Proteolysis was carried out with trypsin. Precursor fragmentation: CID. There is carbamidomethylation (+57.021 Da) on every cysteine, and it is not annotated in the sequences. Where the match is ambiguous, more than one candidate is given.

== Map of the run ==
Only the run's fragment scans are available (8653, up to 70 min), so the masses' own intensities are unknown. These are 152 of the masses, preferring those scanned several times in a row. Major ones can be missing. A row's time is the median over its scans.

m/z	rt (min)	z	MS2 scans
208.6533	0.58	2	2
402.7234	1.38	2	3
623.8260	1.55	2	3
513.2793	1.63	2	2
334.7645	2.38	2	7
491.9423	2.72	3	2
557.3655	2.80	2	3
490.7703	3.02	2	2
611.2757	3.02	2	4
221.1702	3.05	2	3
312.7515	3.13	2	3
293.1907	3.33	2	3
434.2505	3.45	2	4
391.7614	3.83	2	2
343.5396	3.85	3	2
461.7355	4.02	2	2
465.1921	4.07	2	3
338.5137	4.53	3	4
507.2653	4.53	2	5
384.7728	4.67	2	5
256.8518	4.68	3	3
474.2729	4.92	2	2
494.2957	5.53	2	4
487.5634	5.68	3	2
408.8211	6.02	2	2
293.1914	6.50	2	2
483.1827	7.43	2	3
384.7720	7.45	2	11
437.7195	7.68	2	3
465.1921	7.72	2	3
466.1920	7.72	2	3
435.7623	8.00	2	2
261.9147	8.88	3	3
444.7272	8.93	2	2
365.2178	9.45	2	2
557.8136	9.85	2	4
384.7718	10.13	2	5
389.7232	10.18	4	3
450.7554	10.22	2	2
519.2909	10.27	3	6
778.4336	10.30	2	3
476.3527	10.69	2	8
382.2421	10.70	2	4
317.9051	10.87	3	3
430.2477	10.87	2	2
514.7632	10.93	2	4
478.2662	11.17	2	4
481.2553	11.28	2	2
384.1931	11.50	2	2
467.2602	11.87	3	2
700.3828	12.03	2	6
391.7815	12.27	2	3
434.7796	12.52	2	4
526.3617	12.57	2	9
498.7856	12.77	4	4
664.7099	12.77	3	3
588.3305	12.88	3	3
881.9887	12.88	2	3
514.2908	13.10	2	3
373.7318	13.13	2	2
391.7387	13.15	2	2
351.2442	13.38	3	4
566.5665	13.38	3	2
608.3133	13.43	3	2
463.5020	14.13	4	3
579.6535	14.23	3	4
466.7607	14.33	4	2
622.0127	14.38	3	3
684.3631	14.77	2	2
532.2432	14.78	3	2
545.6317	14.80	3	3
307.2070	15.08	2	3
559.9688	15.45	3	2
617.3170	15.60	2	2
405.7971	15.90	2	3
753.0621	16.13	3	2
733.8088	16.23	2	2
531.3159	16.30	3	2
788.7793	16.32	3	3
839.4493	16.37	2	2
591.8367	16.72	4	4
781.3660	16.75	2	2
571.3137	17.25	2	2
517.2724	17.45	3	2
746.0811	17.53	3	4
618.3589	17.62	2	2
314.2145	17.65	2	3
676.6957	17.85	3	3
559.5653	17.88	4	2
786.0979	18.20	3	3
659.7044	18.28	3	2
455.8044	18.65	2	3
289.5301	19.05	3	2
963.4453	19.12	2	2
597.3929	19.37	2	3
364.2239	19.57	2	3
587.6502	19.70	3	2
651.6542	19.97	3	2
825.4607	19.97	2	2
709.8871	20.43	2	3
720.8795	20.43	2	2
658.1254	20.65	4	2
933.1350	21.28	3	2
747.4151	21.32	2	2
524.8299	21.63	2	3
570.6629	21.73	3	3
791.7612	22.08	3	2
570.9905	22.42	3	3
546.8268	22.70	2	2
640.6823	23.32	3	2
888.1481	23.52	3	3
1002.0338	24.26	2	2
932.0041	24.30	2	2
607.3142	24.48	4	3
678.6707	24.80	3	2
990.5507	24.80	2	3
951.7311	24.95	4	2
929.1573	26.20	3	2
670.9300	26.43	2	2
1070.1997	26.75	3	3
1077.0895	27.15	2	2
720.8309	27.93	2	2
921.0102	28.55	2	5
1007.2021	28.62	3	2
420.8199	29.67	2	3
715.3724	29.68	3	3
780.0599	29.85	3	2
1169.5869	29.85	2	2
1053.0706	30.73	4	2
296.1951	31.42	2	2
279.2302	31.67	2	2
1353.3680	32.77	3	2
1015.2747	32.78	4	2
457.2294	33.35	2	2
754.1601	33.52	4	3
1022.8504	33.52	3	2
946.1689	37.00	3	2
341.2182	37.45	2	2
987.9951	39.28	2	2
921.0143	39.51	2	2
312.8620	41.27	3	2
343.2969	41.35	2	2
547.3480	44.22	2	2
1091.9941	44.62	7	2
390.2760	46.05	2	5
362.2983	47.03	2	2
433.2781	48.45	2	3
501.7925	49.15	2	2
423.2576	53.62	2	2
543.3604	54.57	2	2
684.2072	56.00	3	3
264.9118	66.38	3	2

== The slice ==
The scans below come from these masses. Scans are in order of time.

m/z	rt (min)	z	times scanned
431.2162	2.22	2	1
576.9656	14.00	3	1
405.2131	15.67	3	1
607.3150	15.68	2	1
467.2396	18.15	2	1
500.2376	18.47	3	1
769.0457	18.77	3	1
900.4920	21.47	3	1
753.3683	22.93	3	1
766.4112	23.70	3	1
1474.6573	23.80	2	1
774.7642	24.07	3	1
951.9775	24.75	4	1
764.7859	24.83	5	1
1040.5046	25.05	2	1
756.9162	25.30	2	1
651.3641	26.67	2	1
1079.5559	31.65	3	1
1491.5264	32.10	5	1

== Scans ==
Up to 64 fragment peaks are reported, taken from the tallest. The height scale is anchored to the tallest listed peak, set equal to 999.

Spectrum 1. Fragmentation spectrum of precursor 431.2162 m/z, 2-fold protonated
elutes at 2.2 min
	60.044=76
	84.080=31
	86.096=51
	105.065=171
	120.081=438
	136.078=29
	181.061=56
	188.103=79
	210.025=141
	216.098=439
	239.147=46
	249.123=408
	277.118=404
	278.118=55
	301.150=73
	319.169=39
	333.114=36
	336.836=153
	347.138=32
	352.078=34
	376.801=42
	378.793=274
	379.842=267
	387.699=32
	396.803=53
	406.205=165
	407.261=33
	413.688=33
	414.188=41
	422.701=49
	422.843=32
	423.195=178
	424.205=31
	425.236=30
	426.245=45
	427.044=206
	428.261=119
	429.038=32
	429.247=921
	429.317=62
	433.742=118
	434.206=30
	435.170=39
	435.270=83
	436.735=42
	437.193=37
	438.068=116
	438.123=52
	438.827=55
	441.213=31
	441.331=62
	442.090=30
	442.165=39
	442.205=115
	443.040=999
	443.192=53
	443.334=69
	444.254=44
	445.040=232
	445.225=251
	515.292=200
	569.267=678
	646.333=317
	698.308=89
Best match: SQMSPVGR
Conf.: 90%
Peak labels:
m/z 60.044: a1
m/z 188.103: a2
m/z 216.098: b2
m/z 347.138: b3
m/z 387.699: y7++
m/z 422.701: precursor-NH3++
m/z 428.261: y4
m/z 515.292: y5
m/z 646.333: y6

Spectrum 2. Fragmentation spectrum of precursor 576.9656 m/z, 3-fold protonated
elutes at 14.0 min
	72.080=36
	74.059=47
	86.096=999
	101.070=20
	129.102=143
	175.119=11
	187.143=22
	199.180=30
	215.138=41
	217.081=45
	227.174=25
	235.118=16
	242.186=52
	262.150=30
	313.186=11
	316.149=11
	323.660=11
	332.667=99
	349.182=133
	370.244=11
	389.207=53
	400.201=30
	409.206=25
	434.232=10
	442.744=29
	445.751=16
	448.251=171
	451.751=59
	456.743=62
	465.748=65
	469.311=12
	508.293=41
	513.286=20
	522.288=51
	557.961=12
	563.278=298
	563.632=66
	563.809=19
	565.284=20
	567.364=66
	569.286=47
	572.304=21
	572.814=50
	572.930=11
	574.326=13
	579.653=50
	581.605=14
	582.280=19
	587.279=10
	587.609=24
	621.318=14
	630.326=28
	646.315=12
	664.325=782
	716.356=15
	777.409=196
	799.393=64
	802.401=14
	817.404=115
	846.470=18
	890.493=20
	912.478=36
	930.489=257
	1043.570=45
Best match: LKQSDSGTLITDVSSR and a sodium ion in place of a proton (+21.982 Da), position not fixed by the fragments
Conf.: 90%
Peak labels:
m/z 72.080: imm V
m/z 74.059: imm T
m/z 86.096: imm L/I
m/z 101.070: imm Q
m/z 175.119: y1
m/z 187.143: int(TL-CO)
m/z 199.180: int(LI-CO)
m/z 215.138: int(TL)
m/z 227.174: int(LI)
m/z 242.186: b2
m/z 262.150: y2
m/z 349.182: y3
m/z 370.244: b3
m/z 400.201: y7++
m/z 409.206: b8++
m/z 448.251: y4
m/z 456.743: y8++
m/z 465.748: b9++
m/z 513.286: b10-H2O++
m/z 522.288: b10++
m/z 563.809: b11-H2O++
m/z 572.304: b5
m/z 572.814: b11++
m/z 716.356: b7
m/z 799.393: y7
m/z 817.404: b8
m/z 912.478: y8
m/z 930.489: b9
m/z 1043.570: b10

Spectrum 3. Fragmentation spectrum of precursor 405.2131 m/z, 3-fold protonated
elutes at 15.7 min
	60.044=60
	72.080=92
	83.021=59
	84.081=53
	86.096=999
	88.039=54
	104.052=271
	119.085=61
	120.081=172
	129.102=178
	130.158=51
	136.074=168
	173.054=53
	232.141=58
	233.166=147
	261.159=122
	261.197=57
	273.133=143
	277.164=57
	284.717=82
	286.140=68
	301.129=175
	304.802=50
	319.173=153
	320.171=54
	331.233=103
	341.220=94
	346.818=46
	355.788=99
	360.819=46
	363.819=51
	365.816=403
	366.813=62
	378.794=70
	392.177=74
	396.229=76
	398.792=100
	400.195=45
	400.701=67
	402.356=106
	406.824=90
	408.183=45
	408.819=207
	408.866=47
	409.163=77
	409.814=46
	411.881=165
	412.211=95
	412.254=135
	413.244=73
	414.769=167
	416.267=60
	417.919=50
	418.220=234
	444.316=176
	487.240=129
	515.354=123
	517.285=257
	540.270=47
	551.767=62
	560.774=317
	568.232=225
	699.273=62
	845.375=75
Best match: SHVEDMALALK
Conf.: 90%
Peak labels:
m/z 60.044: a1
m/z 72.080: imm V
m/z 84.081: imm K-NH3
m/z 86.096: imm L/I
m/z 88.039: imm D
m/z 104.052: imm M
m/z 129.102: y1-H2O
m/z 331.233: y3
m/z 444.316: y4
m/z 515.354: y5
m/z 568.232: b5
m/z 699.273: b6

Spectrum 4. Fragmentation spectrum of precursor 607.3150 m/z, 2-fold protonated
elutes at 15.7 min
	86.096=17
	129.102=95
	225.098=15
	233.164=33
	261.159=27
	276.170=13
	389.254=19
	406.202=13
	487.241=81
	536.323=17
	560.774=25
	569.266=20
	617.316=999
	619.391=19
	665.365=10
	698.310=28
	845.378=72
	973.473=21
Best match: SHVEDMALALK
Conf.: 60%
Peak labels:
m/z 86.096: imm L/I
m/z 129.102: y1-H2O
m/z 225.098: b2

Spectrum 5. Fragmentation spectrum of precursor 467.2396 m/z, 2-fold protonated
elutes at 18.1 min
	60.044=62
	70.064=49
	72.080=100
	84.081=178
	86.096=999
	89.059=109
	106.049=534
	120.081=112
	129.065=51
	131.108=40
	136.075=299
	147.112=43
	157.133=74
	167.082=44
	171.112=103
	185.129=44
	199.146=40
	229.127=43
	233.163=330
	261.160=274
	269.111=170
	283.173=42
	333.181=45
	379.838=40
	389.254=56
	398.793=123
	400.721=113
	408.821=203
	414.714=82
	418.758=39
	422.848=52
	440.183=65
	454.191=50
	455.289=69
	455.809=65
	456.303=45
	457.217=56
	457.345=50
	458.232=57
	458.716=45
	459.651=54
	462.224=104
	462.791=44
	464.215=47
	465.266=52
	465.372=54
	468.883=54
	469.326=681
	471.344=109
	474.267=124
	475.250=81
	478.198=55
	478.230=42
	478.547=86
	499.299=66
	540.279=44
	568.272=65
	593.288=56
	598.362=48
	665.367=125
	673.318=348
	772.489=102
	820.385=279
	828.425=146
Best match: LFKFEYS
Conf.: 85%
Peak labels:
m/z 60.044: imm S
m/z 84.081: imm K-NH3
m/z 86.096: imm L/I
m/z 106.049: y1
m/z 120.081: imm F
m/z 136.075: imm Y
m/z 233.163: a2
m/z 261.160: b2
m/z 269.111: y2
m/z 333.181: b5++
m/z 389.254: b3
m/z 414.714: b6++
m/z 440.183: int(FEY)
m/z 458.232: precursor-H2O++
m/z 568.272: int(KFEY)
m/z 665.367: b5
m/z 673.318: y5
m/z 820.385: y6
m/z 828.425: b6

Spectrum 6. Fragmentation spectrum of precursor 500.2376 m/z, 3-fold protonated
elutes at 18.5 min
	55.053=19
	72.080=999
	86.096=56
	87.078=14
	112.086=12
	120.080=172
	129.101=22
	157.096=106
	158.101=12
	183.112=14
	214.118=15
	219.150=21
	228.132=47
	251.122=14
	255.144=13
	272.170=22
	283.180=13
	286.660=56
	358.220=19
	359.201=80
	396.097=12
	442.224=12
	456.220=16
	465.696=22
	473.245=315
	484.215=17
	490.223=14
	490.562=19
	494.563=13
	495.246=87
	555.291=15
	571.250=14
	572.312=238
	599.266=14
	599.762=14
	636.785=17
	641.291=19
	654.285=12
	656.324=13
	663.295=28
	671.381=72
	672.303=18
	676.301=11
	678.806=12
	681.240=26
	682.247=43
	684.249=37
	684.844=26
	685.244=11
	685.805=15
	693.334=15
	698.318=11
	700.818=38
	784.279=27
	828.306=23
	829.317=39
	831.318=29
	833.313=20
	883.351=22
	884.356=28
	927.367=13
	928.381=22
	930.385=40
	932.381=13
Best match: VGATGEIFVVNSPR with an iron(III) ion in place of three protons (+52.911 Da); the site is not settled
Conf.: 90%
Peak labels:
m/z 72.080: imm V
m/z 86.096: imm L/I
m/z 112.086: imm R-NH3
m/z 120.080: imm F
m/z 129.101: a2
m/z 157.096: b2
m/z 158.101: b2 iso1
m/z 214.118: int(VN)
m/z 228.132: b3
m/z 255.144: y2-NH3
m/z 272.170: y2
m/z 286.660: y5++
m/z 359.201: y3
m/z 456.220: y4-NH3
m/z 473.245: y4
m/z 494.563: precursor-NH3+++
m/z 555.291: y5-NH3
m/z 572.312: y5
m/z 671.381: y6
m/z 681.240: b7
m/z 828.306: b8
m/z 927.367: b9

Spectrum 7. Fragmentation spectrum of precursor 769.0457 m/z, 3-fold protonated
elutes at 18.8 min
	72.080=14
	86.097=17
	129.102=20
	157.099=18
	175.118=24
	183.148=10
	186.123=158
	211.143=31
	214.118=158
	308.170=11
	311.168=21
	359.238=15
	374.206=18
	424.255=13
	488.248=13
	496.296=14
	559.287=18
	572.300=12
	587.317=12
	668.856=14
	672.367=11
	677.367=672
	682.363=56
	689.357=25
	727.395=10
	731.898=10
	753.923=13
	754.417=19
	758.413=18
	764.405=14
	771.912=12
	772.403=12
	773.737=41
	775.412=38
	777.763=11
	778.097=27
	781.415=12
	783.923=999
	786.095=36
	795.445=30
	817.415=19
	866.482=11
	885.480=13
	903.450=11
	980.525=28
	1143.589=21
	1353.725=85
Best match: GVNTEYFQHAVEIQGEVQTR
Conf.: 60%
Peak labels:
m/z 72.080: imm V
m/z 86.097: imm L/I
m/z 129.102: a2
m/z 157.099: b2
m/z 175.118: y1
m/z 689.357: y6
m/z 817.415: y7

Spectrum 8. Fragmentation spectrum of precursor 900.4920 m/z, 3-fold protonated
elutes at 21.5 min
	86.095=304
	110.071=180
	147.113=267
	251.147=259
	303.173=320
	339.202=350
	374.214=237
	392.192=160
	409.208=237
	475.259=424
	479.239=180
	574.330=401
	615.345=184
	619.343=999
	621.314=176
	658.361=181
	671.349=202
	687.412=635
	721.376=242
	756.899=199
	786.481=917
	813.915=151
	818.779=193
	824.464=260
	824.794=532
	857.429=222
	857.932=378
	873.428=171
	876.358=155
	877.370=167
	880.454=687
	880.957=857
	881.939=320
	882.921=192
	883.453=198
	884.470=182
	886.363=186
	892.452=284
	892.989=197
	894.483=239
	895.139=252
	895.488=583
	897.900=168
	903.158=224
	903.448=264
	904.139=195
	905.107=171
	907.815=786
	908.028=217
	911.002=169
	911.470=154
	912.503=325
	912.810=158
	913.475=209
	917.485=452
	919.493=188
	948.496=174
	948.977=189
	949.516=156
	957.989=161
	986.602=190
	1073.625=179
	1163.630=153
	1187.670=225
Best match: MPHIVASKDYVVTANSSLVIVTAGAR
Conf.: 90%
Peak labels:
m/z 86.095: imm L/I
m/z 110.071: imm H
m/z 303.173: y3
m/z 374.214: y4
m/z 475.259: y5
m/z 479.239: b4
m/z 574.330: y6
m/z 621.314: b11++
m/z 687.412: y7
m/z 721.376: b13++
m/z 756.899: b14++
m/z 786.481: y8
m/z 813.915: b15++
m/z 857.429: b16++
m/z 857.932: b16++ iso1
m/z 894.483: precursor-H2O+++
m/z 948.496: b18-H2O++
m/z 948.977: b18-NH3++
m/z 986.602: y10
m/z 1073.625: y11
m/z 1163.630: b22++
m/z 1187.670: y12

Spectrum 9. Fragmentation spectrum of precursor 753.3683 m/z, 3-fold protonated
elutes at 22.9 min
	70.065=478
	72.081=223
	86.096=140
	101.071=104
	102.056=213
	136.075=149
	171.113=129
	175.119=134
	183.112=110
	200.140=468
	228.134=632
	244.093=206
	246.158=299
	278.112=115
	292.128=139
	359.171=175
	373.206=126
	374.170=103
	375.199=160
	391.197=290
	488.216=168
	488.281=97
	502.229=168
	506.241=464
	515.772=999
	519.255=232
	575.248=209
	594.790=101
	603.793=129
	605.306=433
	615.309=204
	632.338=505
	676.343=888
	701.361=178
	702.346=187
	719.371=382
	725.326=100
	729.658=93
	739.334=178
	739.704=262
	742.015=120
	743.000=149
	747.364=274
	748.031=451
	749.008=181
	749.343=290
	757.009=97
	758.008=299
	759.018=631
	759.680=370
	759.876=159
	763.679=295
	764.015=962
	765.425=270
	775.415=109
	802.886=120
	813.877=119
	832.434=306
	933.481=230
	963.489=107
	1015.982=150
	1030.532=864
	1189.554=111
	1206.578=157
Best match: QVYQISPFNEPTGVAVMEAR with a sodium ion in place of a proton (+21.982 Da); the site is not settled
Conf.: 90%
Peak labels:
m/z 70.065: imm P
m/z 72.081: imm V
m/z 86.096: imm L/I
m/z 101.071: a1
m/z 102.056: imm E
m/z 136.075: imm Y
m/z 171.113: int(VA)
m/z 175.119: y1
m/z 200.140: a2
m/z 228.134: b2
m/z 246.158: y2
m/z 292.128: int(YQ)
m/z 359.171: int(PFN)
m/z 374.170: b3-NH3
m/z 375.199: y3
m/z 391.197: b3
m/z 502.229: b4-NH3
m/z 506.241: y4
m/z 515.772: y10++
m/z 519.255: b4
m/z 605.306: y5
m/z 615.309: b5-NH3
m/z 632.338: b5
m/z 676.343: y6
m/z 701.361: b6-H2O
m/z 702.346: b6-NH3
m/z 719.371: b6
m/z 747.364: precursor-H2O+++
m/z 775.415: y7
m/z 813.877: y15++
m/z 832.434: y8
m/z 933.481: y9
m/z 963.489: b8
m/z 1015.982: y18++
m/z 1030.532: y10

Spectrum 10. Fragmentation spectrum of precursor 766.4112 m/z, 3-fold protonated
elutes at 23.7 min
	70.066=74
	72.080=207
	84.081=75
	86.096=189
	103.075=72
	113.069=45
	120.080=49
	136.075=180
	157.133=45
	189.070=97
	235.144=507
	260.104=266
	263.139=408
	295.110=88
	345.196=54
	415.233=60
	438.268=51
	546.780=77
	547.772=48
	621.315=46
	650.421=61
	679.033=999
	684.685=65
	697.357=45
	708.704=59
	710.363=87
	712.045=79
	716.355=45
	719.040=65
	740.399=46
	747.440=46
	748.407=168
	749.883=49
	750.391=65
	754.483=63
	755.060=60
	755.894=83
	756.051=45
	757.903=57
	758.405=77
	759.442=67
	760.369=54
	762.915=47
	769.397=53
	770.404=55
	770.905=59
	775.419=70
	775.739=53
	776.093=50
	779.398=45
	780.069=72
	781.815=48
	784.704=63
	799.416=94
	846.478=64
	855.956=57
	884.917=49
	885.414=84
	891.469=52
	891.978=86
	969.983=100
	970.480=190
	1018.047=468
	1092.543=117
Best match: YVPGVALVLGFSEAHQRNPSR
Conf.: 90%
Peak labels:
m/z 70.066: imm P
m/z 72.080: imm V
m/z 86.096: imm L/I
m/z 120.080: imm F
m/z 136.075: imm Y
m/z 235.144: a2
m/z 263.139: b2
m/z 438.268: int(PGVAL)
m/z 547.772: y9++
m/z 679.033: y19+++
m/z 749.883: y13++
m/z 750.391: y13++ iso1
m/z 770.905: b15++
m/z 799.416: y14++
m/z 855.956: y15++
m/z 891.469: y16++
m/z 891.978: y16++ iso1
m/z 1018.047: y19++

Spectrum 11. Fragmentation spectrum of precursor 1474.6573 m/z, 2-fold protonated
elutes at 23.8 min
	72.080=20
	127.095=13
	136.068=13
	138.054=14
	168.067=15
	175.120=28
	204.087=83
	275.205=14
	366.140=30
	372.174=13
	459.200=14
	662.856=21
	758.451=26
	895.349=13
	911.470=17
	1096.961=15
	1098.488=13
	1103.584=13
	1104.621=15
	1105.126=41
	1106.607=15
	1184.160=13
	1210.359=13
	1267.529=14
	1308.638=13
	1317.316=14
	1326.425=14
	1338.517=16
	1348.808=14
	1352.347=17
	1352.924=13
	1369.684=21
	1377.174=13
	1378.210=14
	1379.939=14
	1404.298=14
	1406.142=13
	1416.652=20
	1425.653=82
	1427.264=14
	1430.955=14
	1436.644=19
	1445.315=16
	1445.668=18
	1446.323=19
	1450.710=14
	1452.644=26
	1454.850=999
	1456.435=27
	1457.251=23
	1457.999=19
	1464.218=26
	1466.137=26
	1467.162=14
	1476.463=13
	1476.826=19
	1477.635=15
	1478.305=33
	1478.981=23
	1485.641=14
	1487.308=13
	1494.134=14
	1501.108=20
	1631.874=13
Best match: unidentified

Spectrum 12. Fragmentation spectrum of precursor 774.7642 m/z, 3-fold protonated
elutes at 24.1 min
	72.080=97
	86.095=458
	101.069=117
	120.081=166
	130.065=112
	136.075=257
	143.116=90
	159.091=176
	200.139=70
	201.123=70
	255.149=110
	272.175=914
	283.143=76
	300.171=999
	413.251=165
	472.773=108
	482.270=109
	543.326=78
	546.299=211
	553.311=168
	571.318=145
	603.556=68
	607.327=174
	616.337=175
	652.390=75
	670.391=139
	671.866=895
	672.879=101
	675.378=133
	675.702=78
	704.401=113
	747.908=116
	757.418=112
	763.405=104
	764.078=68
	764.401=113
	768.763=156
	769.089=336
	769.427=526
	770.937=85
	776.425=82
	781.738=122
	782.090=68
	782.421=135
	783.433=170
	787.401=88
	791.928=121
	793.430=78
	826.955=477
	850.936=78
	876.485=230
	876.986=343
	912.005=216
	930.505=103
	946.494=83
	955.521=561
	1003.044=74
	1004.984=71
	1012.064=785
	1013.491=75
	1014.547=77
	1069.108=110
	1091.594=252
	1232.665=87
Best match: WLLSAVSASGTTETLKFLKNR
Conf.: 90%
Peak labels:
m/z 72.080: imm V
m/z 86.095: imm L/I
m/z 120.081: imm F
m/z 159.091: imm W
m/z 201.123: int(LS)
m/z 272.175: a2
m/z 300.171: b2
m/z 413.251: b3
m/z 482.270: b4-H2O
m/z 543.326: a5
m/z 553.311: b5-H2O
m/z 571.318: b5
m/z 652.390: b6-H2O
m/z 670.391: b6
m/z 704.401: y12++
m/z 747.908: y13++
m/z 757.418: b7
m/z 768.763: precursor-H2O+++
m/z 769.089: precursor-NH3+++
m/z 769.427: precursor-NH3+++ iso1
m/z 783.433: y14++
m/z 826.955: y15++
m/z 876.485: y16++
m/z 876.986: y16++ iso1
m/z 912.005: y17++
m/z 955.521: y18++
m/z 1003.044: y19-H2O++
m/z 1012.064: y19++

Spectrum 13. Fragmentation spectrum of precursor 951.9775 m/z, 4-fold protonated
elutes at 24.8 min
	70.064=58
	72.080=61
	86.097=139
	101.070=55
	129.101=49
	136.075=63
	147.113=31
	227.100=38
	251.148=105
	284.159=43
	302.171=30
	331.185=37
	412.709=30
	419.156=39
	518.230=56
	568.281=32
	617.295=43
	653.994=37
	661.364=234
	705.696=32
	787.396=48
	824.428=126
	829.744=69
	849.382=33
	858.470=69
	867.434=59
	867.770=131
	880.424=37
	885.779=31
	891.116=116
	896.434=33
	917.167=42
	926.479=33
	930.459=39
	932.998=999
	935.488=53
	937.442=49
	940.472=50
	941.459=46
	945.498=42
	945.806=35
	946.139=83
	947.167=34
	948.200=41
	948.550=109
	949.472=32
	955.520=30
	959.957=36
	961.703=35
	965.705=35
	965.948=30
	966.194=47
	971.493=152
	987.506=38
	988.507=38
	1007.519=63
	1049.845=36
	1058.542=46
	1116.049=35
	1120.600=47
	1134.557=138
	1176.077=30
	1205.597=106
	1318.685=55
Best match: LHSMKEGIHAQ(+0.98)QKEPMIGVNQELAYFYPELFR
Conf.: 35%
Could also be: LHSMKEGIHAQQKEPMIGVN(+0.98)QELAYFYPELFR 15%; LHSMKEGIHAQQ(+0.98)KEPMIGVNQELAYFYPELFR 15%
Peak labels (first sequence):
m/z 70.064: imm P
m/z 72.080: imm V
m/z 86.097: imm L/I
m/z 101.070: imm Q
m/z 136.075: imm Y
m/z 251.148: b2
m/z 331.185: y5++
m/z 617.295: b11++
m/z 653.994: b17+++
m/z 661.364: y5
m/z 824.428: y6
m/z 829.744: b22+++
m/z 867.434: b23+++
m/z 867.770: b23+++ iso1
m/z 891.116: b24+++
m/z 971.493: y7
m/z 1058.542: b19++
m/z 1134.557: y8
m/z 1205.597: y9
m/z 1318.685: y10

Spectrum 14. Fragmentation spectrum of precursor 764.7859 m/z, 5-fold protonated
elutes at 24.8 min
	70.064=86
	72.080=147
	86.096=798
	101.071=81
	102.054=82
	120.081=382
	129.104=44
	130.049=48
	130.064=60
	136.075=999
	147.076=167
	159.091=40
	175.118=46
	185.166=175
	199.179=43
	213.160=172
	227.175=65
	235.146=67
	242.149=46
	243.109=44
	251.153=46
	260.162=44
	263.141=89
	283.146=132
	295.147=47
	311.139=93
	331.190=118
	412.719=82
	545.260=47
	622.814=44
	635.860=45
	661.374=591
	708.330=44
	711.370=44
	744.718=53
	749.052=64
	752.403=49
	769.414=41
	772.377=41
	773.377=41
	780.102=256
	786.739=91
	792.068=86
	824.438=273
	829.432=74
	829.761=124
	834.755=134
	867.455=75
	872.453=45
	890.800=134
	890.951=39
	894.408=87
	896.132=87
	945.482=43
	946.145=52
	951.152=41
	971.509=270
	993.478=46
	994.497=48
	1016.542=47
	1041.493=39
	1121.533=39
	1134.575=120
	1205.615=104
Best match: LHSMKEGIHAQQKEPM(+15.99)IGVNQELAYFYPELFR
Conf.: 45%
Could also be: LHSM(+15.99)KEGIHAQQKEPMIGVNQELAYFYPELFR 40%
Peak labels (first sequence):
m/z 70.064: imm P
m/z 72.080: imm V
m/z 86.096: imm L/I
m/z 101.071: imm Q
m/z 120.081: imm F
m/z 136.075: imm Y
m/z 175.118: y1
m/z 251.153: b2
m/z 331.190: y5++
m/z 412.719: y6++
m/z 661.374: y5
m/z 749.052: b20+++
m/z 824.438: y6
m/z 834.755: b22+++
m/z 872.453: b23+++
m/z 896.132: b24+++
m/z 971.509: y7
m/z 1134.575: y8
m/z 1205.615: y9

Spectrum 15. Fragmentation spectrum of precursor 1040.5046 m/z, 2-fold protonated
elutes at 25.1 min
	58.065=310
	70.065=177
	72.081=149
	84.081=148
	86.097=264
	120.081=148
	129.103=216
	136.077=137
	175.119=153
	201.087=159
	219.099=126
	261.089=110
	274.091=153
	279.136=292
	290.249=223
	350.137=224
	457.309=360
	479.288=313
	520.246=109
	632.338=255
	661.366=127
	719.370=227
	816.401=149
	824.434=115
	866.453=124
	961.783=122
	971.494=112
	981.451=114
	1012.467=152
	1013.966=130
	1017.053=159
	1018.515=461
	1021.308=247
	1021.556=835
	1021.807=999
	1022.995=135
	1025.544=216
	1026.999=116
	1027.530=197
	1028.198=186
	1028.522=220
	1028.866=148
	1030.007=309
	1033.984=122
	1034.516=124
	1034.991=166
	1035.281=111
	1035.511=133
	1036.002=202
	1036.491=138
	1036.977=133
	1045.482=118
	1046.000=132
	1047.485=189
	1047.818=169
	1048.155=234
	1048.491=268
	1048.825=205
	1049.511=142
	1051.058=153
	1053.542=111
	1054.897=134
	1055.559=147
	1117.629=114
Best match: QVYQISPFNEPTGVAVMEA
Conf.: 55%
Peak labels:
m/z 70.065: imm P
m/z 72.081: imm V
m/z 86.097: imm L/I
m/z 120.081: imm F
m/z 136.077: imm Y
m/z 201.087: y2-H2O
m/z 219.099: y2
m/z 350.137: y3
m/z 520.246: y5
m/z 632.338: b5
m/z 719.370: b6

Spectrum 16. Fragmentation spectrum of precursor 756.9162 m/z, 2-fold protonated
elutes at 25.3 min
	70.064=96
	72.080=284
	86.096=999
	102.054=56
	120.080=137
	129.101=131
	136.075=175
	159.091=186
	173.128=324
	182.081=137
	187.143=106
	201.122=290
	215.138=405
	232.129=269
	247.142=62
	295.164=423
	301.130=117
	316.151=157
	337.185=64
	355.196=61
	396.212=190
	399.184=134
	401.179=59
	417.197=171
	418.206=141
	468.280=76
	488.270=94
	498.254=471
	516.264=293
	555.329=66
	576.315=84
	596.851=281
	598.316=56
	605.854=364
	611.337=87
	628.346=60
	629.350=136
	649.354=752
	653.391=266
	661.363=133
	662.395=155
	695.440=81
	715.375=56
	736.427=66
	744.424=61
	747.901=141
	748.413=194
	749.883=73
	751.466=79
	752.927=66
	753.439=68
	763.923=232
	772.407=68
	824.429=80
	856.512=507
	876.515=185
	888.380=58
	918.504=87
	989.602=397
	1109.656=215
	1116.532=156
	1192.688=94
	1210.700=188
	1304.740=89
Best match: none found

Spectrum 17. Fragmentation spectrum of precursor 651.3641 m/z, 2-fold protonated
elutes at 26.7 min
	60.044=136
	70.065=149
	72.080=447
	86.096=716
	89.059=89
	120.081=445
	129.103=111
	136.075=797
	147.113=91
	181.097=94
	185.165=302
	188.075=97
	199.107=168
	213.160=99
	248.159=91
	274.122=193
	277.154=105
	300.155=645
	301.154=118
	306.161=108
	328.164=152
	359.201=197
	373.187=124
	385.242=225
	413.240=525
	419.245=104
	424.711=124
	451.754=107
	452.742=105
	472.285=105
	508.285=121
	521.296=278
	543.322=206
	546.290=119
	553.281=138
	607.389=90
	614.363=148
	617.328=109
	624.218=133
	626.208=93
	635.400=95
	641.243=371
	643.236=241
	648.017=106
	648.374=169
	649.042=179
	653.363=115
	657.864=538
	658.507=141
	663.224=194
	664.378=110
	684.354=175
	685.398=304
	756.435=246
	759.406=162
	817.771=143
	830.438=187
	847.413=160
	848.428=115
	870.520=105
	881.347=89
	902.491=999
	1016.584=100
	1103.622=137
Best match: PTFSLAAAALPSR
Conf.: 99%
Peak labels:
m/z 60.044: imm S
m/z 70.065: imm P
m/z 86.096: imm L/I
m/z 120.081: imm F
m/z 181.097: b2-H2O
m/z 199.107: b2
m/z 328.164: b3-H2O
m/z 359.201: y3
m/z 472.285: y4
m/z 543.322: y5
m/z 546.290: b5
m/z 614.363: y6
m/z 617.328: b6
m/z 685.398: y7
m/z 756.435: y8
m/z 759.406: b8
m/z 830.438: b9
m/z 1103.622: y11

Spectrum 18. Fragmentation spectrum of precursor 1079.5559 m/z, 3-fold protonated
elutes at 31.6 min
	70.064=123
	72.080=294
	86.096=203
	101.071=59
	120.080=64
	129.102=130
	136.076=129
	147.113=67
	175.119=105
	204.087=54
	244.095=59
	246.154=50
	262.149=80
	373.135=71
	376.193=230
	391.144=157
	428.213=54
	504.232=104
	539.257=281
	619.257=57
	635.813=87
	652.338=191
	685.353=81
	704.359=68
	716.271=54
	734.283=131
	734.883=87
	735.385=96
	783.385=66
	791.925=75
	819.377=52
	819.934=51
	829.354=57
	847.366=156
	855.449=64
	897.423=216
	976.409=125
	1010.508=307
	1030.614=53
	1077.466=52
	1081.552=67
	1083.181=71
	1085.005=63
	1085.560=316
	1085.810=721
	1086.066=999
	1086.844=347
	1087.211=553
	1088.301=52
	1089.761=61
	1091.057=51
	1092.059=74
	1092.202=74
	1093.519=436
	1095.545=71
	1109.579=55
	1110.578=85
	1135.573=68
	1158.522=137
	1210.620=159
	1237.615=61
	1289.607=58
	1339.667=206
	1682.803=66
Best match: (+42.01)-METQPRPFQLVVLGASGFTGQFVTEEVAR
Conf.: 90%
Peak labels:
m/z 70.064: imm P
m/z 72.080: imm V
m/z 86.096: imm L/I
m/z 101.071: imm Q
m/z 120.080: imm F
m/z 175.119: y1
m/z 246.154: y2
m/z 635.813: b10++
m/z 685.353: b11++
m/z 704.359: y6
m/z 734.883: b12++
m/z 735.385: b12++ iso1
m/z 819.934: b14++
m/z 855.449: b15++
m/z 1135.573: y10

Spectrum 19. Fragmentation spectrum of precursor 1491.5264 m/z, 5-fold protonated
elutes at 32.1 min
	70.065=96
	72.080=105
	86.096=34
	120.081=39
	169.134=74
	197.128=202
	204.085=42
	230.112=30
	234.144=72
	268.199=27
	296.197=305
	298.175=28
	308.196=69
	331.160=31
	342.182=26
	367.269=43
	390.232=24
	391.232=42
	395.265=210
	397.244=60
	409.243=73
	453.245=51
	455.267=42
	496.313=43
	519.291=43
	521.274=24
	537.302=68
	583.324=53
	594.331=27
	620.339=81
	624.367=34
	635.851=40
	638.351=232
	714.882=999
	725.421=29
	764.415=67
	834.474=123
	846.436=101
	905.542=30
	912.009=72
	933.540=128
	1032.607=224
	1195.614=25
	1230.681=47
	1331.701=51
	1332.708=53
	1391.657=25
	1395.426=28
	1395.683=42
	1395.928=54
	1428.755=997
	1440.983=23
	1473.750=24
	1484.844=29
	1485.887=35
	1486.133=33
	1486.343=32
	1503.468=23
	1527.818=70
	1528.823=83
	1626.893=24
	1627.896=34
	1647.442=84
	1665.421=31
Best match: none found

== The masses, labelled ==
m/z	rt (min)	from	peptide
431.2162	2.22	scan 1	SQMSPVGR
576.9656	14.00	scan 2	LKQSDSGTLITDVSSR with a sodium ion in place of a proton (+21.982 Da); the site is not settled
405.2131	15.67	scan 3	SHVEDMALALK
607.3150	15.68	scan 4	SHVEDMALALK (uncertain)
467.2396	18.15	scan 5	LFKFEYS
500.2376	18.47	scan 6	VGATGEIFVVNSPR + an iron(III) ion in place of three protons (+52.911 Da) (site open)
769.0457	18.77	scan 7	GVNTEYFQHAVEIQGEVQTR (uncertain)
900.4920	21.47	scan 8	MPHIVASKDYVVTANSSLVIVTAGAR
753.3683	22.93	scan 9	QVYQISPFNEPTGVAVMEAR with a sodium ion in place of a proton (+21.982 Da); the site is not settled
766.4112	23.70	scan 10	YVPGVALVLGFSEAHQRNPSR
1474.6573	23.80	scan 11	not assigned
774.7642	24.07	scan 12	WLLSAVSASGTTETLKFLKNR
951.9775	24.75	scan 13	LHSMKEGIHAQ(+0.98)QKEPMIGVNQELAYFYPELFR (only a guess)
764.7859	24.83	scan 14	LHSMKEGIHAQQKEPM(+15.99)IGVNQELAYFYPELFR (site uncertain)
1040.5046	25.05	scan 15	QVYQISPFNEPTGVAVMEA (uncertain)
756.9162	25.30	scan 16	not assigned
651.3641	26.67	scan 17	PTFSLAAAALPSR
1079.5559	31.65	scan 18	(+42.01)-METQPRPFQLVVLGASGFTGQFVTEEVAR
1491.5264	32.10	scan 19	not assigned